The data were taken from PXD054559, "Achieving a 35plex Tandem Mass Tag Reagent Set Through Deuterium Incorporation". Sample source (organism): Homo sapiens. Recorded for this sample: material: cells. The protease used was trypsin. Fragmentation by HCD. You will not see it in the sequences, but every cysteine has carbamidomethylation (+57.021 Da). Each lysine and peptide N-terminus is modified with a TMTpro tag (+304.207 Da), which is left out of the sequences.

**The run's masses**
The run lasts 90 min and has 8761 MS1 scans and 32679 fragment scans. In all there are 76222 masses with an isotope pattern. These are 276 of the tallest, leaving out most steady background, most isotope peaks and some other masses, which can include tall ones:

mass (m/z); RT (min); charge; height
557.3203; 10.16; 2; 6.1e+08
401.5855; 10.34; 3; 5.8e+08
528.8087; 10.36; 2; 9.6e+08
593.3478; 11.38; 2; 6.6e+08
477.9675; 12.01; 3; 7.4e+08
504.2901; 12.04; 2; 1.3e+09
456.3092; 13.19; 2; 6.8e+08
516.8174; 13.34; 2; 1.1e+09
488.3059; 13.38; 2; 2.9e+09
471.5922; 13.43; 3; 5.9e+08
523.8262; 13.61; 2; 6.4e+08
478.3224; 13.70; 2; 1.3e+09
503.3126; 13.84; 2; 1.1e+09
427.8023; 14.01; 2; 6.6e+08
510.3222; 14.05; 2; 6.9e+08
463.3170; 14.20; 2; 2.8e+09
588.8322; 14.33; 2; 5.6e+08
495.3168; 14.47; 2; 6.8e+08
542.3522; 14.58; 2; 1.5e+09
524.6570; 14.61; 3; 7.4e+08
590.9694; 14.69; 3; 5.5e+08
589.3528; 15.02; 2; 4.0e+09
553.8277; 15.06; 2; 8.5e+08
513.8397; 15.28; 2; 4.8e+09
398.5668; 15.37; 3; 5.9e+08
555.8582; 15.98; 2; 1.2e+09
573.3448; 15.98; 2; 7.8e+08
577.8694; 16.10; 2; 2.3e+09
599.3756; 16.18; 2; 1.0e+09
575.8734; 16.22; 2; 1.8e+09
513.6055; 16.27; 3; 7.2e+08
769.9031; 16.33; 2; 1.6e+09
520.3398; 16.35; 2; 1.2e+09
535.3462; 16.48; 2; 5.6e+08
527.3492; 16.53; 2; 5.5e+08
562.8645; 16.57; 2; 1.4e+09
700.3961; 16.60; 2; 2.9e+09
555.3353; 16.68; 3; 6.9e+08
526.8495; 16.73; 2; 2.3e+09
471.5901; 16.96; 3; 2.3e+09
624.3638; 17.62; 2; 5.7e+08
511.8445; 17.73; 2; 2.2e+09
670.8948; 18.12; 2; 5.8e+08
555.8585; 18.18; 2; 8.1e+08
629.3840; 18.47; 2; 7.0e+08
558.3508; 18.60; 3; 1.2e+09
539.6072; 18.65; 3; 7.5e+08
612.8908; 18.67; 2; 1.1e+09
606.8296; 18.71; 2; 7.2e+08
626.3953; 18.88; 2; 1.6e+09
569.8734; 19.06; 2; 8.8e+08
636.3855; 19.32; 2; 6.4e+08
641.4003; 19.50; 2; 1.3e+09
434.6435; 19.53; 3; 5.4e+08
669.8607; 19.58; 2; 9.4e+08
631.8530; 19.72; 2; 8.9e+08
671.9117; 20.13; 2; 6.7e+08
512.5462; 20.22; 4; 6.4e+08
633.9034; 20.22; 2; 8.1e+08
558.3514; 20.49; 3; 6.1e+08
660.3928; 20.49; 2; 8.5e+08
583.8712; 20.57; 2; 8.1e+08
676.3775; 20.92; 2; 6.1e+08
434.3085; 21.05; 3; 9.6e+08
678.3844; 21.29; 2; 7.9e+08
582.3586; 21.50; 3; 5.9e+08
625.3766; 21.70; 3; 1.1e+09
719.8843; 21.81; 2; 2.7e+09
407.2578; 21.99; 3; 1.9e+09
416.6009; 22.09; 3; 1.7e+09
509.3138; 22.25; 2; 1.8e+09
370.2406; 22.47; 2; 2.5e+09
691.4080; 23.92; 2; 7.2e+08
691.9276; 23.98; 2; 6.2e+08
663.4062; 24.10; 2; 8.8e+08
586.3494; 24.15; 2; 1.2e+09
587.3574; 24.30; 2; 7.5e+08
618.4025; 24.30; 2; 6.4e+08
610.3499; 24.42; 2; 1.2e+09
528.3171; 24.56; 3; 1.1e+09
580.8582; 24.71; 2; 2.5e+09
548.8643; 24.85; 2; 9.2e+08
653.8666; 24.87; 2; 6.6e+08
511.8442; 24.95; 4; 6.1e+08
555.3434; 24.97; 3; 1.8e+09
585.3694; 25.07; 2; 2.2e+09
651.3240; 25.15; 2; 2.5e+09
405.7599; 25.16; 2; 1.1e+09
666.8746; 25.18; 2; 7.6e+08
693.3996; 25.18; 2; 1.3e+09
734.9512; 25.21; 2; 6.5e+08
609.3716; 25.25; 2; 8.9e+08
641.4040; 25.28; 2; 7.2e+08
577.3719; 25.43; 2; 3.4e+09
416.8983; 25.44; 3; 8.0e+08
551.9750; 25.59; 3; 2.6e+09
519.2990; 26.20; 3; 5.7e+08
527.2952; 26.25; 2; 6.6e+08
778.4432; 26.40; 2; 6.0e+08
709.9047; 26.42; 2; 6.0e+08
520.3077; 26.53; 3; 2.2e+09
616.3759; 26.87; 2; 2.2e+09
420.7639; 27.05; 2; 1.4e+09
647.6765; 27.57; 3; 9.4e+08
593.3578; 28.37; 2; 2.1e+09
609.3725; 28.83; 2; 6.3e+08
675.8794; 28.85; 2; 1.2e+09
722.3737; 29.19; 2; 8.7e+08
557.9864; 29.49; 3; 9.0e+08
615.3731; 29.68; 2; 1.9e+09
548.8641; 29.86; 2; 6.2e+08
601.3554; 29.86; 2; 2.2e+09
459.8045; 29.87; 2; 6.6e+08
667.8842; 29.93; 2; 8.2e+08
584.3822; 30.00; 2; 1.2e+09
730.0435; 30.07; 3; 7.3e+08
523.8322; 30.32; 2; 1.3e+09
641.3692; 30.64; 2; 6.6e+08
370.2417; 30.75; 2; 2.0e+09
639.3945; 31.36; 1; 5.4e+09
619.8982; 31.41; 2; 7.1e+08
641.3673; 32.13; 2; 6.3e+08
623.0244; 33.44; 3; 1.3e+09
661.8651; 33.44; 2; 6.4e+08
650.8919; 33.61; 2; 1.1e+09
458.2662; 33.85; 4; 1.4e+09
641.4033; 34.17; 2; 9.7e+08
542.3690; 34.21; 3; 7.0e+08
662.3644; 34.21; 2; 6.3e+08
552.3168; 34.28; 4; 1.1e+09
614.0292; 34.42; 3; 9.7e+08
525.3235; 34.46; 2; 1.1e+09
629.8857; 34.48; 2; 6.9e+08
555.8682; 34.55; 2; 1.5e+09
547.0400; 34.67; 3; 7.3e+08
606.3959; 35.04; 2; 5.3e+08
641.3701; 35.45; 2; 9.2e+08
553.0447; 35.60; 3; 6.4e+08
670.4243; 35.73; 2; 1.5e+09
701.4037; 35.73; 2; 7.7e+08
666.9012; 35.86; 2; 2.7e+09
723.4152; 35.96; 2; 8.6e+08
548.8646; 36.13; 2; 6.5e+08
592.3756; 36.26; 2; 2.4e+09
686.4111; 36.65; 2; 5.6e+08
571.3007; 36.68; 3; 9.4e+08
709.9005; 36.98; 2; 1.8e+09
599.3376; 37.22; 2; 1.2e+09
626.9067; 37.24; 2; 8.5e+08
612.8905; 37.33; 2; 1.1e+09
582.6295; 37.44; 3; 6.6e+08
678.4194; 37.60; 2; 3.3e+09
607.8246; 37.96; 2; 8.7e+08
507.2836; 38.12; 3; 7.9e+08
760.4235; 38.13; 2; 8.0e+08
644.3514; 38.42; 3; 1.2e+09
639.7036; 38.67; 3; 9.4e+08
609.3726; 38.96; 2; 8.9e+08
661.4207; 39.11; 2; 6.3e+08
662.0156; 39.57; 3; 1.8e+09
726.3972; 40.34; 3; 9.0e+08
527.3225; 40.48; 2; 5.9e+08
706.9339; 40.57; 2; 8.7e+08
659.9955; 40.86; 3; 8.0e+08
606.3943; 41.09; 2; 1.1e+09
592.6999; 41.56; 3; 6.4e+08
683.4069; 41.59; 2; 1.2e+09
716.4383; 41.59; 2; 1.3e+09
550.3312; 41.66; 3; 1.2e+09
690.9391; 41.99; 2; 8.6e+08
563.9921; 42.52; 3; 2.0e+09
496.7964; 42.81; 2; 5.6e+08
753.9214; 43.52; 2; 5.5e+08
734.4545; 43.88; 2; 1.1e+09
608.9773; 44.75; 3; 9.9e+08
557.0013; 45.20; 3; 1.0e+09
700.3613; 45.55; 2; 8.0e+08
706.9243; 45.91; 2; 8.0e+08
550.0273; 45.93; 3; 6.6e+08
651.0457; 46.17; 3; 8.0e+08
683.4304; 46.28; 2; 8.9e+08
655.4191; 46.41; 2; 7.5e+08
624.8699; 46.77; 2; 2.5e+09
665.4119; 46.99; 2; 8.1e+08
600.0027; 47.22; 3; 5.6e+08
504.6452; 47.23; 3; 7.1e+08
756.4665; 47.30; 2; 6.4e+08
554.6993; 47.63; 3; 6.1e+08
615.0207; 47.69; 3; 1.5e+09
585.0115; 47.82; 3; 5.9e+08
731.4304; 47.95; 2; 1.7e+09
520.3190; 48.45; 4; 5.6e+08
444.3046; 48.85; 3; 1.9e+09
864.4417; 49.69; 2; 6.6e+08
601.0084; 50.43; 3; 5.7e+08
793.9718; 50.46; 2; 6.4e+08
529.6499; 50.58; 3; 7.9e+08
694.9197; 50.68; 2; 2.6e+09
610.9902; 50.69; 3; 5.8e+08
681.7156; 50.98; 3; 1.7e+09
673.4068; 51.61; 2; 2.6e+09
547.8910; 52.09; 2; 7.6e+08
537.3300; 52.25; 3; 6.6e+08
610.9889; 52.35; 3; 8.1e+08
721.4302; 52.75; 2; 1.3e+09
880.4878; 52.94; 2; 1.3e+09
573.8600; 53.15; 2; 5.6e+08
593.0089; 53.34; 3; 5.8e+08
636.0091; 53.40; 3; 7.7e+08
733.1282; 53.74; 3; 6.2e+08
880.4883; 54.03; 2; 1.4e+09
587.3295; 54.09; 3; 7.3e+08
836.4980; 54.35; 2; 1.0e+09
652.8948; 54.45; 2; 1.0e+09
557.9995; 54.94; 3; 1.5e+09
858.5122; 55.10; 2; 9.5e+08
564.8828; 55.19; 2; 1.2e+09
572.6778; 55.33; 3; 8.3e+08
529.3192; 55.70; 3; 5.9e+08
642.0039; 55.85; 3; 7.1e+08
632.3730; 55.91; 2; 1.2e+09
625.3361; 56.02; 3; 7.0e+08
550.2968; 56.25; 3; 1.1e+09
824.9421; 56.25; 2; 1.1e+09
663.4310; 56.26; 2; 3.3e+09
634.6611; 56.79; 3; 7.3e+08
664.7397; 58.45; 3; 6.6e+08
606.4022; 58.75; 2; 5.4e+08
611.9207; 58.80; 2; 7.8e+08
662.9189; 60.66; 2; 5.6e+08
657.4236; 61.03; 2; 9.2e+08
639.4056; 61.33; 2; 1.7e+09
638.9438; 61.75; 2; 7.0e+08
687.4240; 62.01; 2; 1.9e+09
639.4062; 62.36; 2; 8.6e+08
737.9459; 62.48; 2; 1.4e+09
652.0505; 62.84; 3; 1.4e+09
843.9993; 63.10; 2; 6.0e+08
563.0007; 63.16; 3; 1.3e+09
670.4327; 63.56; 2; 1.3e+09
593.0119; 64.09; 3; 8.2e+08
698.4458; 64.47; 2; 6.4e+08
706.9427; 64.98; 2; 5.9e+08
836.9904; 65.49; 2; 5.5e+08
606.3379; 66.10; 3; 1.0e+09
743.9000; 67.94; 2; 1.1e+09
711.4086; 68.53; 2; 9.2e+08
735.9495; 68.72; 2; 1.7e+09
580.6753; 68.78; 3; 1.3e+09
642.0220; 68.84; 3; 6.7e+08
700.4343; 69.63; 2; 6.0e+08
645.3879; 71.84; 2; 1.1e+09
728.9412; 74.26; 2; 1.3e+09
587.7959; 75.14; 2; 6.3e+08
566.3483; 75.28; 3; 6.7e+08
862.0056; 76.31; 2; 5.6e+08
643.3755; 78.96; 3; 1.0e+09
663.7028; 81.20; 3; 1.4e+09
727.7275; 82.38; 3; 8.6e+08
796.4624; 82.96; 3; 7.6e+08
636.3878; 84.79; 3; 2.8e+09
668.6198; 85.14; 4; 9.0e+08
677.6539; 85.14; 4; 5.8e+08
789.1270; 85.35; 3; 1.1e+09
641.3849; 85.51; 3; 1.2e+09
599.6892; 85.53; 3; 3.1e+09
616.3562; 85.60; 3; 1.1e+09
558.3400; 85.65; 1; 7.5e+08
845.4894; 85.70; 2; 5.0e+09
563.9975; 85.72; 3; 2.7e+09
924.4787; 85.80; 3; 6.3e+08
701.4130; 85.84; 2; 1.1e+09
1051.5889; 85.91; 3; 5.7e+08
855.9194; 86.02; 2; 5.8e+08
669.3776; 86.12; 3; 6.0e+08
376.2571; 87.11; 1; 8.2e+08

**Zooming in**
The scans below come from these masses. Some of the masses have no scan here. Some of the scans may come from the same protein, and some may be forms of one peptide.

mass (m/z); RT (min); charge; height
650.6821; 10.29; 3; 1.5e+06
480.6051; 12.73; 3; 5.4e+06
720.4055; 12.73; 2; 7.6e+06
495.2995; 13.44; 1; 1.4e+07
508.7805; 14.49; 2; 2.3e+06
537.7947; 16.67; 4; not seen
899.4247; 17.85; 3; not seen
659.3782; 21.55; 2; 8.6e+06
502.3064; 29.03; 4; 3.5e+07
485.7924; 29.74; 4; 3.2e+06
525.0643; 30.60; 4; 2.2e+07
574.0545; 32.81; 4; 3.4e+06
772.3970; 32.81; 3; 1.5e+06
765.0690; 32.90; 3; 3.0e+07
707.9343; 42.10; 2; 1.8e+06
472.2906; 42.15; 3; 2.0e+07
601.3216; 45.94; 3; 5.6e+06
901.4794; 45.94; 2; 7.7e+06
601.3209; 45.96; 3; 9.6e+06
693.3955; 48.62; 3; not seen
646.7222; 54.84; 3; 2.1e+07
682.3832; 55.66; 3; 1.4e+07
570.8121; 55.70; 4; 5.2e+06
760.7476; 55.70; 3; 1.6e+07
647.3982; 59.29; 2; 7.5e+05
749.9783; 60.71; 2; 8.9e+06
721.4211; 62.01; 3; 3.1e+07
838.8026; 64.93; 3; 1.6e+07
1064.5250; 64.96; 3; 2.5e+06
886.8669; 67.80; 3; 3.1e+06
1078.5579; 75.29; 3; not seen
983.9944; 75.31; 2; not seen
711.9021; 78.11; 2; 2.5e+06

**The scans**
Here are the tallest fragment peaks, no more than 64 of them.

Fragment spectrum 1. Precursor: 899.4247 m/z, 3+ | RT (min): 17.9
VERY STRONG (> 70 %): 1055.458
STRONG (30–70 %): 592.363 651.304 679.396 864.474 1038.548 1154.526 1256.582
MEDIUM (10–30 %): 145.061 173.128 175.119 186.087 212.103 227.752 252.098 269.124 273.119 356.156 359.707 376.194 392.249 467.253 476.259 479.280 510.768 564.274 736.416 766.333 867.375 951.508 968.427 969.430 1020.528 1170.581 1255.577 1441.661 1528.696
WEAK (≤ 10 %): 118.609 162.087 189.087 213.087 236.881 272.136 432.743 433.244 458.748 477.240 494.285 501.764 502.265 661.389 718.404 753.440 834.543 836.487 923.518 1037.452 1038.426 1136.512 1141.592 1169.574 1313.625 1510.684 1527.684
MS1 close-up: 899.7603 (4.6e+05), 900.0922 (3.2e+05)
Ranked matches:
1) SSLSGQSSMSGQTVSTTDSSTSNR, 99%
Peaks accounted for:
  175.119 y1
  376.194 y3
  477.240 y4
  564.274 y5
  651.304 y6
  766.333 y7
  867.375 y8
  968.427 y9
  1055.458 y10
  1154.526 y11
  1255.577 y12
  1527.684 y15
  392.249 b1
  479.280 b2
  592.363 b3
  679.396 b4
  736.416 b5
  864.474 b6
  951.508 b7
  1038.548 b8
  1169.574 b9
  1313.625 b11
  272.136 y2-NH3
  1037.452 y10-H2O
  1038.426 y10-NH3
  1136.512 y11-H2O
  661.389 b4-H2O
  718.404 b5-H2O
  1020.528 b8-H2O
  145.061 internal-SG
  186.087 internal-GQ
  189.087 internal-ST
  273.119 internal-SGQ
  969.430 y9 13C
  1528.696 y15 13C

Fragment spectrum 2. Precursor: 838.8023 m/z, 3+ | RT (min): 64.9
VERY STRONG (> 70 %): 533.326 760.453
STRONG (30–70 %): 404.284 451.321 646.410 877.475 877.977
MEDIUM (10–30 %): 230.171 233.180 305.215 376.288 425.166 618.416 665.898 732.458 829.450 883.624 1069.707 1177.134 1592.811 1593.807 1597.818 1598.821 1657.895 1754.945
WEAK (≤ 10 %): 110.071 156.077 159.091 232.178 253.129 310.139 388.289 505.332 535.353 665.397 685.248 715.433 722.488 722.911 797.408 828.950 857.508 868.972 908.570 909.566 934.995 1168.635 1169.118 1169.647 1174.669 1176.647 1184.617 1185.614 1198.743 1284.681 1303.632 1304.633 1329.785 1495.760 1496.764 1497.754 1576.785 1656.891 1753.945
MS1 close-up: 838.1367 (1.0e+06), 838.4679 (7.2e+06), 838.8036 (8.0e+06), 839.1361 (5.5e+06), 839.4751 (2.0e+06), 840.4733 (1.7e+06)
Ranked matches:
1) VEINPPDDMEWKK at M+1, 99%
Peaks accounted for:
  451.321 y1
  883.624 y2
  1069.707 y3
  535.353 y3++
  1198.743 y4
  1329.785 y5
  665.397 y5++
  722.911 y6++
  1656.891 y8
  828.950 y8++
  1753.945 y9
  877.475 y9++
  404.284 b1
  533.326 b2
  646.410 b3
  760.453 b4
  857.508 b5
  1184.617 b8
  376.288 a1
  505.332 a2
  618.416 a3
  732.458 a4
  310.139 internal-PPD
  425.166 internal-PPDD
  685.248 internal-PPDDME
  159.091 Imm-W
  305.215 whole tag
  665.898 y5++ 13C
  829.450 y8++ 13C
  877.977 y9++ 13C
  1185.614 b8 13C
  1657.895 y8 13C
  1754.945 y9 13C

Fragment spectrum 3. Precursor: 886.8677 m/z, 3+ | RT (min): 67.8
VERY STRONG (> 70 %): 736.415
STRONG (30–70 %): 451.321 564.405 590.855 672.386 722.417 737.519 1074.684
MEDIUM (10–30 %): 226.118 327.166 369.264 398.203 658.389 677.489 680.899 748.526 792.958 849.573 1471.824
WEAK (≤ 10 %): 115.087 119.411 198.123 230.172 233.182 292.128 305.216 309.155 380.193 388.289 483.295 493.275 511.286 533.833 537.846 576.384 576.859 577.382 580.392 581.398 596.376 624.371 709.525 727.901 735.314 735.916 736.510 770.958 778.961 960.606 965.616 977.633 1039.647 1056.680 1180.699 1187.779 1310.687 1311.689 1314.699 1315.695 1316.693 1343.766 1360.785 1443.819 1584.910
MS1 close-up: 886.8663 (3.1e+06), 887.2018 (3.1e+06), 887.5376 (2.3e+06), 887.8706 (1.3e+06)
Ranked matches:
1) KPMTNYQIPQTALLK, 99%
Peaks accounted for:
  451.321 y1
  564.405 y2
  677.489 y3
  748.526 y4
  849.573 y5
  977.633 y6
  1074.684 y7
  537.846 y7++
  1187.779 y8
  737.519 b1
  369.264 b1++
  965.616 b3
  533.833 b4++
  1180.699 b5
  590.855 b5++
  1343.766 b6
  672.386 b6++
  1471.824 b7
  736.415 b7++
  1584.910 b8
  792.958 b8++
  960.606 y6-NH3
  1056.680 y7-H2O
  727.901 b7-NH3++
  709.525 a1
  198.123 internal-PQ-CO
  226.118 internal-PQ
  292.128 internal-YQ
  309.155 internal-PQT-H2O
  327.166 internal-PQT
  398.203 internal-PQTA
  511.286 internal-PQTAL
  624.371 internal-PQTALL
  735.314 internal-PMTNYQ
  305.216 whole tag

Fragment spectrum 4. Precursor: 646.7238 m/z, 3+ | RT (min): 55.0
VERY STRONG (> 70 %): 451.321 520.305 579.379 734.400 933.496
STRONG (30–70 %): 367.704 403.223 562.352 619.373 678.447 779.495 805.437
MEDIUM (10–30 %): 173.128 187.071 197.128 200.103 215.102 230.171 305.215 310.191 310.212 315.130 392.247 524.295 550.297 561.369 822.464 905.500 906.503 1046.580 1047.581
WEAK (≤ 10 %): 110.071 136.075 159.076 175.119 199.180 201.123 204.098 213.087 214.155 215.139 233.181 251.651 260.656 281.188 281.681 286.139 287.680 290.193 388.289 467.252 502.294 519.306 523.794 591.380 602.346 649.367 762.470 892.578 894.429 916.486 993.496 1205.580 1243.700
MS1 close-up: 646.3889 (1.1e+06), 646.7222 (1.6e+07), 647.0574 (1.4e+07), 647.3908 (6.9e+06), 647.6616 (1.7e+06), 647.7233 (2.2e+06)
Ranked matches:
1) SQVDAQLLTVQK, 99%
Peaks accounted for:
  451.321 y1
  579.379 y2
  290.193 y2++
  678.447 y3
  779.495 y4
  892.578 y5
  392.247 b1
  520.305 b2
  619.373 b3
  734.400 b4
  805.437 b5
  933.496 b6
  1046.580 b7
  561.369 y2-H2O
  562.352 y2-NH3
  281.681 y2-NH3++
  762.470 y4-NH3
  502.294 b2-H2O
  602.346 b3-NH3
  591.380 a3
  905.500 a6
  159.076 internal-DA-CO
  173.128 internal-TV-CO
  187.071 internal-DA
  197.128 internal-LT-H2O
  200.103 internal-AQ
  201.123 internal-TV
  215.102 internal-VD
  215.139 internal-LT
  286.139 internal-VDA
  315.130 internal-DAQ
  305.215 whole tag
  906.503 a6 13C

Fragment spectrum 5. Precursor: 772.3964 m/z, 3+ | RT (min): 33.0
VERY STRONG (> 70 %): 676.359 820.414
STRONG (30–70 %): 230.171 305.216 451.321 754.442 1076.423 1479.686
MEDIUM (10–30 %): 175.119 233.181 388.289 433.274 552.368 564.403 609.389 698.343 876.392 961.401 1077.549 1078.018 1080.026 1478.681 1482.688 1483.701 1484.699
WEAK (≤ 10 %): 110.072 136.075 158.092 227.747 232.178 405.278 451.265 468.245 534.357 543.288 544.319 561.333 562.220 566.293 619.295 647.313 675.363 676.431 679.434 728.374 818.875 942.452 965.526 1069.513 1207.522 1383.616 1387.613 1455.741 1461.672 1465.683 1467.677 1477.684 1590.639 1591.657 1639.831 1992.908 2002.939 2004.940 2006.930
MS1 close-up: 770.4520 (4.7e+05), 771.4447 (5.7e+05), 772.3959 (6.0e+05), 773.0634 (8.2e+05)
Ranked matches:
1) QQDPSPGSNLGGGDDLK plus a sodium ion in place of a proton (+21.982 Da), site not determined, 40%
Peaks accounted for:
  451.321 y1
  564.403 y2
  679.434 y3
  1455.741 y12
  728.374 y12++
  1639.831 y14
  820.414 y14++
  433.274 b1
  561.333 b2
  676.359 b3
  405.278 a1
  305.216 whole tag

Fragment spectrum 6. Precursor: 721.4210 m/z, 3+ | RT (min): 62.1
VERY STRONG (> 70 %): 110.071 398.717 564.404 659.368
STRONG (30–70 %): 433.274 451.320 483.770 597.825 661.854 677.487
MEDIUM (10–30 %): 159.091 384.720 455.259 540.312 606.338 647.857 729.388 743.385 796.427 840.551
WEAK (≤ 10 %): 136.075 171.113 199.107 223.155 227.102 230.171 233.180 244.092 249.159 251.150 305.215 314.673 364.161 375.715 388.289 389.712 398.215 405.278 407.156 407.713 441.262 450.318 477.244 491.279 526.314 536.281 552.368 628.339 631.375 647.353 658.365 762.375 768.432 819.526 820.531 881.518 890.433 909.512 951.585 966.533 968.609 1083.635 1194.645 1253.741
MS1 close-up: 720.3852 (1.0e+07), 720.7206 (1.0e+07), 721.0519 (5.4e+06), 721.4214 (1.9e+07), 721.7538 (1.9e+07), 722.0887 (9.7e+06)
Ranked matches:
1) QPEHLGLDQYIIK, 99%
Peaks accounted for:
  451.320 y1
  564.404 y2
  677.487 y3
  840.551 y4
  968.609 y5
  1083.635 y6
  1253.741 y8
  433.274 b1
  659.368 b3
  796.427 b4
  398.717 b4++
  909.512 b5
  455.259 b5++
  966.533 b6
  483.770 b6++
  540.312 b7++
  1194.645 b8
  597.825 b8++
  661.854 b9++
  743.385 b10++
  951.585 y5-NH3
  389.712 b4-H2O++
  405.278 a1
  631.375 a3
  768.432 a4
  881.518 a5
  171.113 internal-LG
  199.107 internal-PE-CO
  223.155 internal-HL-CO
  227.102 internal-PE
  244.092 internal-DQ
  251.150 internal-HL
  364.161 internal-PEH
  407.156 internal-DQY
  477.244 internal-PEHL
  647.353 internal-PEHLGL
  110.071 Imm-H
  136.075 Imm-Y
  305.215 whole tag

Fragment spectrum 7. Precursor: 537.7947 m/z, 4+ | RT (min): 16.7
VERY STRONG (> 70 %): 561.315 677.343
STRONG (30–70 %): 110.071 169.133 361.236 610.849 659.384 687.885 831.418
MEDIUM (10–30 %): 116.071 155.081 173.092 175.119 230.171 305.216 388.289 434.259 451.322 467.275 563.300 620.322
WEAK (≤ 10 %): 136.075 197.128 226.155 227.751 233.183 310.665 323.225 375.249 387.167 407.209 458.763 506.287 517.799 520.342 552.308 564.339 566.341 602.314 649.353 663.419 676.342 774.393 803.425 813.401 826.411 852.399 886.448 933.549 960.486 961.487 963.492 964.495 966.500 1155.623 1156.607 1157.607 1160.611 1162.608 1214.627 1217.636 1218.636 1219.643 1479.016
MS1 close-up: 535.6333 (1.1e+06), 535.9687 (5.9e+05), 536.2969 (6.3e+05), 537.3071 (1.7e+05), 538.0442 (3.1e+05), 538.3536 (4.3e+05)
Ranked matches:
1) EEGGPGPVSTPDNRK, 99%
Peaks accounted for:
  451.322 y1
  361.236 y3++
  933.549 y5
  467.275 y5++
  517.799 y6++
  561.315 y7++
  610.849 y8++
  659.384 y9++
  687.885 y10++
  434.259 b1
  563.300 b2
  620.322 b3
  677.343 b4
  774.393 b5
  831.418 b6
  458.763 y5-NH3++
  552.308 y7-H2O++
  602.314 b3-H2O
  813.401 b6-H2O
  649.353 a4
  803.425 a6
  155.081 internal-GP
  169.133 internal-PV-CO
  197.128 internal-PV
  305.216 whole tag

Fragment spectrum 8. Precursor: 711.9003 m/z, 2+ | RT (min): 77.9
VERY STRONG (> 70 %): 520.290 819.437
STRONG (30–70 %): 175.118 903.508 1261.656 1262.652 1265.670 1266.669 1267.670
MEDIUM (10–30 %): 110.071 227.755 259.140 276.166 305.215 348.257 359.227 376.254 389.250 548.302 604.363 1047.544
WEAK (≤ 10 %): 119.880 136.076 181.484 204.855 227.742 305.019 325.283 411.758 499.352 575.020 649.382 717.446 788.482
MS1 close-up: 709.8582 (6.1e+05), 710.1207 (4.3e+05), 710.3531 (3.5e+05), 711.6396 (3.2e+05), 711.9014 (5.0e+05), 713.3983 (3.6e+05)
Ranked matches:
1) ALDLADMITR, 99%
Peaks accounted for:
  175.118 y1
  276.166 y2
  389.250 y3
  520.290 y4
  819.437 y7
  1047.544 y9
  376.254 b1
  604.363 b3
  717.446 b4
  788.482 b5
  903.508 b6
  259.140 y2-NH3
  348.257 a1
  305.215 whole tag

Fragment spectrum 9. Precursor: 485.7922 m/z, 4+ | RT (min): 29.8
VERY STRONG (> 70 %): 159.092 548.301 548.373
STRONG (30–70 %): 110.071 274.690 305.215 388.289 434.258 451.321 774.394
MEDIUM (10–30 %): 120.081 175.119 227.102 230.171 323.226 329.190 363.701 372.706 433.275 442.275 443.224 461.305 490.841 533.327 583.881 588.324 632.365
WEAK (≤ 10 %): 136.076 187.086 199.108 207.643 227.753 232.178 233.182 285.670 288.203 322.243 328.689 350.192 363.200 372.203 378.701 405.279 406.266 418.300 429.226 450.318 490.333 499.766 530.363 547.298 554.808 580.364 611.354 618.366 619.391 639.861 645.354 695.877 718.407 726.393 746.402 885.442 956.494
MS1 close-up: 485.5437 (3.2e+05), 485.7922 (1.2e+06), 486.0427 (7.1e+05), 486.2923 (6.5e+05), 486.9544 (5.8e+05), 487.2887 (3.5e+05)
Ranked matches:
1) QDPEWKPK, 99%
Peaks accounted for:
  451.321 y1
  548.373 y2
  274.690 y2++
  490.841 y3++
  583.881 y4++
  433.275 b1
  548.301 b2
  645.354 b3
  774.394 b4
  530.363 y2-H2O
  405.279 a1
  746.402 a4
  199.108 internal-PE-CO
  227.102 internal-PE
  619.391 internal-WK
  159.092 Imm-W
  305.215 whole tag

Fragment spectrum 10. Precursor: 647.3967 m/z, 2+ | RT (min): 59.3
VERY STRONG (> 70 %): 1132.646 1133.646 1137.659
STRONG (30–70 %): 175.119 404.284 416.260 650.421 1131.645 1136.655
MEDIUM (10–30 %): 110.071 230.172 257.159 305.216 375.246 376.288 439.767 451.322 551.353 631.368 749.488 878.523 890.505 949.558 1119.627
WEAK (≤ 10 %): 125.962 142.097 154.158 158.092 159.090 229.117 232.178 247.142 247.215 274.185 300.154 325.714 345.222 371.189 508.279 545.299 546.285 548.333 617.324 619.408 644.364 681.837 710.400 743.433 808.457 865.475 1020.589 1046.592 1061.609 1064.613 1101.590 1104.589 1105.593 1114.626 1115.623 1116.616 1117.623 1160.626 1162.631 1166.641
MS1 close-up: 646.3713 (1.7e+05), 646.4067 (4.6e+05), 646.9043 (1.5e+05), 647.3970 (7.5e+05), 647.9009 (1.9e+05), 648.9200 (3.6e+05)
Ranked matches:
1) VFVVEAAVR, 99%
Peaks accounted for:
  175.119 y1
  274.185 y2
  345.222 y3
  416.260 y4
  545.299 y5
  644.364 y6
  743.433 y7
  890.505 y8
  404.284 b1
  551.353 b2
  650.421 b3
  749.488 b4
  878.523 b5
  949.558 b6
  1020.589 b7
  158.092 y1-NH3
  257.159 y2-NH3
  376.288 a1
  300.154 internal-VEA
  371.189 internal-VEAA

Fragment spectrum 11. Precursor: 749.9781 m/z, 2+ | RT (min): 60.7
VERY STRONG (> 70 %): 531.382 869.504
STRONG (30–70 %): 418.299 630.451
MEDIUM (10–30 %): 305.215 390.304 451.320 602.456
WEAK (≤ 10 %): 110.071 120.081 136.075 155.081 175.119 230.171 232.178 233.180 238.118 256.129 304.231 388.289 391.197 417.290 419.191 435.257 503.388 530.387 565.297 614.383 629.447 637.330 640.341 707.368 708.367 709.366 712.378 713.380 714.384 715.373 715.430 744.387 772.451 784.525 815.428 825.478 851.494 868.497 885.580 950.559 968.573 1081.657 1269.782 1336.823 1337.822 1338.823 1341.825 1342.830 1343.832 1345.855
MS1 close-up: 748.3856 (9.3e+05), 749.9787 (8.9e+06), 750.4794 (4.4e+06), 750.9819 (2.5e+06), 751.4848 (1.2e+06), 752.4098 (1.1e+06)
Ranked matches:
1) LLVPGTYK, 99%
Peaks accounted for:
  451.320 y1
  614.383 y2
  715.430 y3
  772.451 y4
  869.504 y5
  435.257 y5++
  968.573 y6
  1081.657 y7
  418.299 b1
  531.382 b2
  630.451 b3
  784.525 b5
  885.580 b6
  851.494 y5-H2O
  950.559 y6-H2O
  390.304 a1
  503.388 a2
  602.456 a3
  155.081 internal-PG
  238.118 internal-PGT-H2O
  256.129 internal-PGT
  419.191 internal-PGTY
  136.075 Imm-Y
  305.215 whole tag

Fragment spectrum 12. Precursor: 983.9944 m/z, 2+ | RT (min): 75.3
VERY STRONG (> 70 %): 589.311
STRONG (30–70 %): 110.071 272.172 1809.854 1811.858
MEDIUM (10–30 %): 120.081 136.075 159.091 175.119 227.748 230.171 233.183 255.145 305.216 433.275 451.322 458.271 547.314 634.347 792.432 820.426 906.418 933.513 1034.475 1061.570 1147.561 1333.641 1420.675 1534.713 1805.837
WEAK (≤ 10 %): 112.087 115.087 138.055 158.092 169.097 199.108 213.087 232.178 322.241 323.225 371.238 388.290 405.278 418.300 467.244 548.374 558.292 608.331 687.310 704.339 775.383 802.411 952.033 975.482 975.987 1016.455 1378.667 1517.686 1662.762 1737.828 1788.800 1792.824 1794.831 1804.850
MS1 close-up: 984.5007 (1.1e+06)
Ranked matches:
1) QNSWLQMADMSVPR, 99%
Peaks accounted for:
  175.119 y1
  272.172 y2
  371.238 y3
  458.271 y4
  589.311 y5
  704.339 y6
  775.383 y7
  906.418 y8
  1034.475 y9
  1147.561 y10
  1333.641 y11
  1420.675 y12
  1534.713 y13
  433.275 b1
  547.314 b2
  634.347 b3
  820.426 b4
  933.513 b5
  1061.570 b6
  1378.667 b9
  158.092 y1-NH3
  255.145 y2-NH3
  687.310 y6-NH3
  1016.455 y9-H2O
  1517.686 y13-NH3
  802.411 b4-H2O
  405.278 a1
  792.432 a4
  975.482 parent-NH3++
  112.087 Imm-R-NH3
  159.091 Imm-W
  305.216 whole tag
  975.987 parent-NH3++ 13C

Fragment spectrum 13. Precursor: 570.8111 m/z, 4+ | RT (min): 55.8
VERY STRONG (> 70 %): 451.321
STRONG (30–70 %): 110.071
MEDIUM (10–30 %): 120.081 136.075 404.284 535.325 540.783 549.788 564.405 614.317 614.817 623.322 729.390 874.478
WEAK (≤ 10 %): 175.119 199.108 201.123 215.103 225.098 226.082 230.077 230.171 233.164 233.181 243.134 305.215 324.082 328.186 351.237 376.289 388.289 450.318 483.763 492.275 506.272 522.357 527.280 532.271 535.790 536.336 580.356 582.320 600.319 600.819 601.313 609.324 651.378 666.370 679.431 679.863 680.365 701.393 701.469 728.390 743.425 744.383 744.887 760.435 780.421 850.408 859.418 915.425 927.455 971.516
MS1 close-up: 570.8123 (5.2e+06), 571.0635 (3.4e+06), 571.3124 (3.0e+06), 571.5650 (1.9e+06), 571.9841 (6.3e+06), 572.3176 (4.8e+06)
Ranked matches:
1) VMPQNHSFLENDLK, 99%
Peaks accounted for:
  451.321 y1
  564.405 y2
  679.431 y3
  404.284 b1
  535.325 b2
  760.435 b4
  874.478 b5
  506.272 b6++
  549.788 b7++
  623.322 b8++
  679.863 b9++
  744.383 b10++
  540.783 b7-H2O++
  614.317 b8-H2O++
  850.408 b12-NH3++
  376.289 a1
  225.098 internal-HS
  230.077 internal-ND
  243.134 internal-LE
  110.071 Imm-H
  120.081 Imm-F
  305.215 whole tag
  614.817 b8-H2O++ 13C
  680.365 b9++ 13C

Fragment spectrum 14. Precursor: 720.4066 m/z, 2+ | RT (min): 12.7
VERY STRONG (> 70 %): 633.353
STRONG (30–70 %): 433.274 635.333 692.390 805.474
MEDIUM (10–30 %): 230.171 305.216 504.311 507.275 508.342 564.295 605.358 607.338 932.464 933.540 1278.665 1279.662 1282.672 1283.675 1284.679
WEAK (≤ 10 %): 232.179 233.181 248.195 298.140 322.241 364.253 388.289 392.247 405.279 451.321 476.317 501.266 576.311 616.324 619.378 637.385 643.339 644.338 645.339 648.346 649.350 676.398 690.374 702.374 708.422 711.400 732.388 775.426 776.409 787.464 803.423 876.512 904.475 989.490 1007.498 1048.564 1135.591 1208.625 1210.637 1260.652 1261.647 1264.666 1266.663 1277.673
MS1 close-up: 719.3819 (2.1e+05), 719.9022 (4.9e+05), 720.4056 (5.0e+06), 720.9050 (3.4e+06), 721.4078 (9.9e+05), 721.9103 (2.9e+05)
Ranked matches:
1) SDGAPAEGK, 99%
Peaks accounted for:
  451.321 y1
  508.342 y2
  637.385 y3
  708.422 y4
  805.474 y5
  876.512 y6
  933.540 y7
  1048.564 y8
  392.247 b1
  507.275 b2
  564.295 b3
  635.333 b4
  732.388 b5
  803.423 b6
  932.464 b7
  989.490 b8
  619.378 y3-H2O
  787.464 y5-H2O
  364.253 a1
  607.338 a4
  775.426 a6
  904.475 a7
  711.400 parent-H2O++
  298.140 internal-PAE
  305.216 whole tag

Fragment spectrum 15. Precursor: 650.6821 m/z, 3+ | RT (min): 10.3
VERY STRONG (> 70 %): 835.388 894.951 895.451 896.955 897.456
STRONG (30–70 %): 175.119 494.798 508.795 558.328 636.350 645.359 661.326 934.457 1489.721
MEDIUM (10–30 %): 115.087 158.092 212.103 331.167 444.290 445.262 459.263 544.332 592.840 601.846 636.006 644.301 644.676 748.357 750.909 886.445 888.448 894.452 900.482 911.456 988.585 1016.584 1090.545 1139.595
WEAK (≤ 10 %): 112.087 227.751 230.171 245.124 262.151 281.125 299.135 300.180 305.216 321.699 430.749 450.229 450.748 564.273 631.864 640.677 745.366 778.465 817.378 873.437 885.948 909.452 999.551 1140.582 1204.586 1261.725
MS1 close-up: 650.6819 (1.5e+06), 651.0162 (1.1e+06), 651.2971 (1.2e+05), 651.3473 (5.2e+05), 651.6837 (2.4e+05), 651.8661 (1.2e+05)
Ranked matches:
1) RPTSNGVVSSPNSTSR, 99%
Peaks accounted for:
  175.119 y1
  262.151 y2
  450.229 y4
  564.273 y5
  661.326 y6
  331.167 y6++
  748.357 y7
  835.388 y8
  934.457 y9
  1090.545 y11
  1204.586 y12
  1489.721 y15
  745.366 y15++
  430.749 b5++
  459.263 b6++
  1016.584 b7
  508.795 b7++
  558.328 b8++
  601.846 b9++
  645.359 b10++
  750.909 b12++
  158.092 y1-NH3
  245.124 y2-NH3
  644.301 y6-NH3
  817.378 y8-H2O
  321.699 b3-NH3++
  900.482 b6-NH3
  450.748 b6-NH3++
  999.551 b7-NH3
  592.840 b9-H2O++
  636.350 b10-H2O++
  988.585 a7
  644.676 parent-H2O+++
  212.103 internal-PN
  281.125 internal-SPN-H2O
  299.135 internal-SPN
  112.087 Imm-R-NH3
  305.216 whole tag

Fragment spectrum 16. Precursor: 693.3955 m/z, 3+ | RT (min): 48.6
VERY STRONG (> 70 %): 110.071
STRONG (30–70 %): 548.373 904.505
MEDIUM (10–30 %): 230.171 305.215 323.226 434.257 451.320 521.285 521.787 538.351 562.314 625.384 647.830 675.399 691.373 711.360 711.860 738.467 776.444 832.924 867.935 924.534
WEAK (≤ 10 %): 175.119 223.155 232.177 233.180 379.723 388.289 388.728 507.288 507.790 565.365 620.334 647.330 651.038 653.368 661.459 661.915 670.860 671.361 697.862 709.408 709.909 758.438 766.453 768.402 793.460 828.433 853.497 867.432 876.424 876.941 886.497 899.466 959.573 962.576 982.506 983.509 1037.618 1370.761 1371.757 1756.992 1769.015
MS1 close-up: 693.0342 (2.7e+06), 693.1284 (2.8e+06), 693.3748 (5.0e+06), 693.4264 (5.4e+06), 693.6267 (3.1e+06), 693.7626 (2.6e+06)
Ranked matches:
1) EQITQHIADLSSK, 99%
Peaks accounted for:
  451.320 y1
  538.351 y2
  625.384 y3
  738.467 y4
  853.497 y5
  924.534 y6
  1037.618 y7
  434.257 b1
  562.314 b2
  675.399 b3
  776.444 b4
  904.505 b5
  521.285 b6++
  670.860 b9++
  758.438 b4-H2O
  886.497 b5-H2O
  110.071 Imm-H
  305.215 whole tag
  521.787 b6++ 13C

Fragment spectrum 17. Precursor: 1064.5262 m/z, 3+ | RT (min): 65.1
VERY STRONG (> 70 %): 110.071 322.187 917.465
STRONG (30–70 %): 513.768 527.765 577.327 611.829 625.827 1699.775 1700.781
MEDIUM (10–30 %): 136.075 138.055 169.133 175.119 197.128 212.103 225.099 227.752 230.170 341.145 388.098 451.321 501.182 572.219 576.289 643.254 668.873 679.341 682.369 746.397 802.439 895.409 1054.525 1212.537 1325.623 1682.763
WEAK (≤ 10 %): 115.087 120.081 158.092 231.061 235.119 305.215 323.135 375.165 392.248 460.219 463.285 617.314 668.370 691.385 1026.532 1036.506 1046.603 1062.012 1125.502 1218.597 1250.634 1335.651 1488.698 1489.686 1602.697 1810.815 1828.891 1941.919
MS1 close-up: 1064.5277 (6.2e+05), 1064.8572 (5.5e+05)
Ranked matches:
1) SANPQDHPVIQPNYLSTETDIEDFR at M+1, 98%
Peaks accounted for:
  175.119 y1
  322.187 y2
  679.341 y5
  895.409 y7
  1125.502 y9
  1212.537 y10
  1325.623 y11
  1488.698 y12
  1699.775 y14
  392.248 b1
  463.285 b2
  577.327 b3
  802.439 b5
  917.465 b6
  1054.525 b7
  527.765 b7++
  576.289 b8++
  1250.634 b9
  625.827 b9++
  682.369 b10++
  746.397 b11++
  158.092 y1-NH3
  1682.763 y14-NH3
  1810.815 y15-NH3
  1036.506 b7-H2O
  617.314 b9-NH3++
  1026.532 a7
  169.133 internal-PV-CO
  197.128 internal-PV
  212.103 internal-NP
  235.119 internal-HP
  341.145 internal-PQD
  375.165 internal-PNY
  110.071 Imm-H
  120.081 Imm-F
  136.075 Imm-Y
  305.215 whole tag
  1700.781 y14 13C

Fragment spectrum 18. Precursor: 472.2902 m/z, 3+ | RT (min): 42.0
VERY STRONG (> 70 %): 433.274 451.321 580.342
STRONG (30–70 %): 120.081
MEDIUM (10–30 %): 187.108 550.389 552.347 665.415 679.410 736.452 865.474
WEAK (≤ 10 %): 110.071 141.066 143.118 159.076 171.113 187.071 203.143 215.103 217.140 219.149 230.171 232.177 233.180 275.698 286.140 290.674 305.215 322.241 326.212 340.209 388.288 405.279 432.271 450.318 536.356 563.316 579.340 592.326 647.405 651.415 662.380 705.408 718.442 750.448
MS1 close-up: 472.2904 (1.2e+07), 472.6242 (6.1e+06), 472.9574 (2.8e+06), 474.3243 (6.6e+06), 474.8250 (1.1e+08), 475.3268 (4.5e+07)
Ranked matches:
1) QFVADVK, 99%
Peaks accounted for:
  451.321 y1
  550.389 y2
  275.698 y2++
  665.415 y3
  736.452 y4
  433.274 b1
  580.342 b2
  679.410 b3
  750.448 b4
  865.474 b5
  647.405 y3-H2O
  718.442 y4-H2O
  563.316 b2-NH3
  662.380 b3-NH3
  405.279 a1
  552.347 a2
  651.415 a3
  143.118 internal-VA-CO
  159.076 internal-AD-CO
  171.113 internal-VA
  187.071 internal-AD
  187.108 internal-DV-CO
  215.103 internal-DV
  286.140 internal-VAD
  120.081 Imm-F
  305.215 whole tag

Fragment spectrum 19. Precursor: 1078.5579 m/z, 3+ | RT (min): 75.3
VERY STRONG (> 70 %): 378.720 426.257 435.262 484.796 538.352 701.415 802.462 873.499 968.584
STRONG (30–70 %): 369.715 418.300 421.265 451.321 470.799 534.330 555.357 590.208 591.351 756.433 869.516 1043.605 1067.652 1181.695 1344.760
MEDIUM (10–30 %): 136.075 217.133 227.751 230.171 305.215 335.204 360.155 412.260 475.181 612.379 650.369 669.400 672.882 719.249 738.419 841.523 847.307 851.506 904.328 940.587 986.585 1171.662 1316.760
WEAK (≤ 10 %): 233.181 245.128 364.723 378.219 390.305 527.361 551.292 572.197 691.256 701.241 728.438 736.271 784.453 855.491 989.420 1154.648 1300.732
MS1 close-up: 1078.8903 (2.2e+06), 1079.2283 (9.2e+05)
Ranked matches:
1) LHGGSLVVNYPFDDDEQGLATYSK, 99%
Peaks accounted for:
  451.321 y1
  538.352 y2
  701.415 y3
  802.462 y4
  873.499 y5
  986.585 y6
  1043.605 y7
  1171.662 y8
  418.300 b1
  555.357 b2
  612.379 b3
  669.400 b4
  335.204 b4++
  756.433 b5
  378.720 b5++
  869.516 b6
  435.262 b6++
  968.584 b7
  484.796 b7++
  1067.652 b8
  534.330 b8++
  1181.695 b9
  591.351 b9++
  1344.760 b10
  672.882 b10++
  784.453 y4-H2O
  855.491 y5-H2O
  1154.648 y8-NH3
  738.419 b5-H2O
  369.715 b5-H2O++
  851.506 b6-H2O
  426.257 b6-H2O++
  390.305 a1
  527.361 a2
  728.438 a5
  841.523 a6
  940.587 a7
  1316.760 a10
  217.133 internal-PF-CO
  245.128 internal-PF
  360.155 internal-PFD
  475.181 internal-PFDD
  590.208 internal-PFDDD
  719.249 internal-PFDDDE
  136.075 Imm-Y
  305.215 whole tag

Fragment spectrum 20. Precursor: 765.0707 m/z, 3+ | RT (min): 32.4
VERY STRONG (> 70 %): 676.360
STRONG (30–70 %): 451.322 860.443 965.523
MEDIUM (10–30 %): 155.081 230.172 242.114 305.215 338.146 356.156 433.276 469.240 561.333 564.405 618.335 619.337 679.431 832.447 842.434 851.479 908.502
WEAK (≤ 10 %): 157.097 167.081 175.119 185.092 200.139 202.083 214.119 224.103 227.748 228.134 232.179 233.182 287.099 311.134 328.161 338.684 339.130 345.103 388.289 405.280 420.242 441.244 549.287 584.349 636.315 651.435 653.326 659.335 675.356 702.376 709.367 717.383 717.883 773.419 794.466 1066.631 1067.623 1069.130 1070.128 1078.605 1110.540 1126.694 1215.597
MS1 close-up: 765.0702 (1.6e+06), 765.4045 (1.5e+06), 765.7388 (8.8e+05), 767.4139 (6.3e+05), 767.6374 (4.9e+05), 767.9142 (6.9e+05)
Ranked matches:
1) QQDPSPGSNLGGGDDLK, 99%
Peaks accounted for:
  451.322 y1
  564.405 y2
  679.431 y3
  794.466 y4
  851.479 y5
  908.502 y6
  965.523 y7
  1078.605 y8
  717.383 y12++
  433.276 b1
  561.333 b2
  676.360 b3
  773.419 b4
  860.443 b5
  1215.597 b9
  659.335 b3-NH3
  842.434 b5-H2O
  405.280 a1
  832.447 a5
  155.081 internal-PG
  157.097 internal-PS-CO
  167.081 internal-PS-H2O
  185.092 internal-PS
  200.139 internal-NL-CO
  202.083 internal-SN
  224.103 internal-SPG-H2O
  228.134 internal-NL
  242.114 internal-SPG
  287.099 internal-GGGD
  345.103 internal-GGDD
  356.156 internal-PGSN
  469.240 internal-PGSNL
  305.215 whole tag
  717.883 y12++ 13C

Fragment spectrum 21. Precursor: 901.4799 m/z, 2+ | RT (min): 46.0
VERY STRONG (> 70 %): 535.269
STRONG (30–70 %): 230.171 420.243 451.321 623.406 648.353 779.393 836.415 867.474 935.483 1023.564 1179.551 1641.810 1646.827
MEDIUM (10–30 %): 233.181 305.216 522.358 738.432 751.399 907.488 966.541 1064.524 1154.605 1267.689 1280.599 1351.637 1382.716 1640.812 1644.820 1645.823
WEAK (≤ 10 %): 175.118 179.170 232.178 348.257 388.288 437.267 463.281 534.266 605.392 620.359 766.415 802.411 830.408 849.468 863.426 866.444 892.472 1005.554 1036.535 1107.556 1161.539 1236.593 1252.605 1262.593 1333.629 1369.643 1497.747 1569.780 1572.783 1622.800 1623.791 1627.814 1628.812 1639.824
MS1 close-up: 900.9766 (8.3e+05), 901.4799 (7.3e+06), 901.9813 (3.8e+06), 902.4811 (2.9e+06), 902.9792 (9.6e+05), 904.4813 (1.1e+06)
Ranked matches:
1) DDLMGVEDTAK, 99%
Peaks accounted for:
  451.321 y1
  522.358 y2
  623.406 y3
  738.432 y4
  867.474 y5
  966.541 y6
  1023.564 y7
  1154.605 y8
  1267.689 y9
  1382.716 y10
  420.243 b1
  535.269 b2
  648.353 b3
  779.393 b4
  836.415 b5
  935.483 b6
  1064.524 b7
  1179.551 b8
  1280.599 b9
  1351.637 b10
  605.392 y3-H2O
  849.468 y5-H2O
  1005.554 y7-H2O
  1161.539 b8-H2O
  1262.593 b9-H2O
  1333.629 b10-H2O
  620.359 a3
  751.399 a4
  907.488 a6
  1036.535 a7
  1252.605 a9
  892.472 parent-H2O++
  305.216 whole tag

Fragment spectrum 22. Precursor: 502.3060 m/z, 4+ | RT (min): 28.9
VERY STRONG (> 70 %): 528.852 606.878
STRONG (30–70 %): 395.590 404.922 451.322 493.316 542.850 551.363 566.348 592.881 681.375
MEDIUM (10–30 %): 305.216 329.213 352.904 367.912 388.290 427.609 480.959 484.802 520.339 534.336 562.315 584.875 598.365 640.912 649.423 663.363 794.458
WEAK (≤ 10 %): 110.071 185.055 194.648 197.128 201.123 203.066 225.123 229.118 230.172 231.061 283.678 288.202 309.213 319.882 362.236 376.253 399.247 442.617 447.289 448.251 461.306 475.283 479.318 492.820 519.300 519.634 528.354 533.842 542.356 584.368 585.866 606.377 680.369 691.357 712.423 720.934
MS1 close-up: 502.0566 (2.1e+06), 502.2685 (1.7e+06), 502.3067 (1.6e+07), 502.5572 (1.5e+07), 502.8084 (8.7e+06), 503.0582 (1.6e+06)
Ranked matches:
1) RRPTLGVQLDDK, 99%
Peaks accounted for:
  451.322 y1
  566.348 y2
  283.678 y2++
  681.375 y3
  794.458 y4
  309.213 b2++
  493.316 b6++
  329.213 b6+++
  542.850 b7++
  362.236 b7+++
  606.878 b8++
  404.922 b8+++
  442.617 b9+++
  720.934 b10++
  480.959 b10+++
  519.300 b11+++
  663.363 y3-H2O
  484.802 b6-NH3++
  533.842 b7-H2O++
  534.336 b7-NH3++
  598.365 b8-NH3++
  712.423 b10-NH3++
  201.123 internal-LD-CO
  203.066 internal-DD-CO
  229.118 internal-LD
  231.061 internal-DD
  305.216 whole tag
  519.634 b11+++ 13C

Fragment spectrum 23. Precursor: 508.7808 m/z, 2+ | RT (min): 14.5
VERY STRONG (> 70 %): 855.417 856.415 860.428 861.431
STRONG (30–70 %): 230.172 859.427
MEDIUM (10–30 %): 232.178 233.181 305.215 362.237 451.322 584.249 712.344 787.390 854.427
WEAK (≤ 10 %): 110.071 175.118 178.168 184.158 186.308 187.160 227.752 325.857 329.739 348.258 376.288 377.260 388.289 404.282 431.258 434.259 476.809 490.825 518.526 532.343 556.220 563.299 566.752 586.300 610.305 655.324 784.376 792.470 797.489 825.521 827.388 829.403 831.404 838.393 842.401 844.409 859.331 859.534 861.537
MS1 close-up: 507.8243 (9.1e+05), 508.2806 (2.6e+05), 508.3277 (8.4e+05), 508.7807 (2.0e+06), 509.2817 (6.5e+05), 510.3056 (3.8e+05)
Ranked matches: no confident match

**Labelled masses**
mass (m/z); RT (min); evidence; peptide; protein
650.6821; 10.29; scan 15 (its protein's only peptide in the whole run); RPTSNGVVSSPNSTSR; SZRD1 (rests on one peptide)
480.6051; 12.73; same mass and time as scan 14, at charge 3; SDGAPAEGK; THOC5
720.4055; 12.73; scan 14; SDGAPAEGK; THOC5
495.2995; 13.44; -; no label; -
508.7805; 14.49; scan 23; no label; -
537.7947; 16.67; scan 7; EEGGPGPVSTPDNRK; RNF40
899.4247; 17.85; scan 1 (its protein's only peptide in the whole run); SSLSGQSSMSGQTVSTTDSSTSNR; SASH1 (rests on one peptide)
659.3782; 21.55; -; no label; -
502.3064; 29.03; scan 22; RRPTLGVQLDDK; THOC5
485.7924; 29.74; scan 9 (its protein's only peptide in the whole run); QDPEWKPK; CCDC50 (rests on one peptide)
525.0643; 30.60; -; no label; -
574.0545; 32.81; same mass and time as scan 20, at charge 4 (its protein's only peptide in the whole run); QQDPSPGSNLGGGDDLK; CBFB (rests on one peptide)
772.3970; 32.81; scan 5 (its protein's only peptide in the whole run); QQDPSPGSNLGGGDDLK + a sodium ion in place of a proton (+21.982 Da) (site open) (only a guess); CBFB, if the peptide is right (rests on one peptide)
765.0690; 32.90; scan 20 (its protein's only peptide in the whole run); QQDPSPGSNLGGGDDLK; CBFB (rests on one peptide)
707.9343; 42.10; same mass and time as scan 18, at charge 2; QFVADVK; SUGT1
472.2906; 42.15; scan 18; QFVADVK; SUGT1
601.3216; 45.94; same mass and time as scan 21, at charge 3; DDLMGVEDTAK; VPS52
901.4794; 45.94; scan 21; DDLMGVEDTAK; VPS52
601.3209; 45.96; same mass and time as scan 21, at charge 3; DDLMGVEDTAK; VPS52
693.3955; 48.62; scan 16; EQITQHIADLSSK; LIG3
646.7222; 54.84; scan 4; SQVDAQLLTVQK; RNF40
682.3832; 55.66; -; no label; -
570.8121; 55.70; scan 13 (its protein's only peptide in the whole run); VMPQNHSFLENDLK; PAAT (rests on one peptide)
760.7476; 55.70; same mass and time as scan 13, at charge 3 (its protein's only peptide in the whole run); VMPQNHSFLENDLK; PAAT (rests on one peptide)
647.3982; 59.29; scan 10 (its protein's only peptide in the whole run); VFVVEAAVR; CENPX (rests on one peptide)
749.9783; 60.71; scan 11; LLVPGTYK; CPD
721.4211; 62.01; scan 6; QPEHLGLDQYIIK; MICU1
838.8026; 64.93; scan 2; VEINPPDDMEWKK at M+1; SUGT1
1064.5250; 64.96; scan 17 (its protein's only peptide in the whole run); SANPQDHPVIQPNYLSTETDIEDFR at M+1; CHDH (rests on one peptide)
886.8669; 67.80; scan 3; KPMTNYQIPQTALLK; VPS52
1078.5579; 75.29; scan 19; LHGGSLVVNYPFDDDEQGLATYSK; CPD
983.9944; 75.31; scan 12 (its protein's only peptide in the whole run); QNSWLQMADMSVPR; KLHL15 (rests on one peptide)
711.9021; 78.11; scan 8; ALDLADMITR; LIG3

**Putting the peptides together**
- Scans 2 and 18: 2 peptides of Protein SGT1 homolog (SUGT1, Q9Y2Z0). These scans cover residues 268-274 and 352-364 of its 365 residues.
- Scans 3 and 21: 2 peptides of Vacuolar protein sorting-associated protein 52 homolog (VPS52, Q8N1B4). These scans cover residues 251-265 and 319-329 of its 723 residues.
- Scans 4 and 7: 2 peptides of E3 ubiquitin-protein ligase BRE1B (RNF40, O75150). These scans cover residues 548-562 and 819-830 of its 1001 residues.
- Scans 8 and 16: 2 peptides of DNA ligase 3 (LIG3, P49916). These scans cover residues 175-187 and 639-648 of its 1009 residues.
- Scans 11 and 19: 2 peptides of Carboxypeptidase D (CPD, O75976). These scans cover residues 670-693 and 834-841 of its 1380 residues.
- Scans 14 and 22: 2 peptides of THO complex subunit 5 (THOC5, Q13769). These scans cover residues 16-24 and 325-336 of its 683 residues.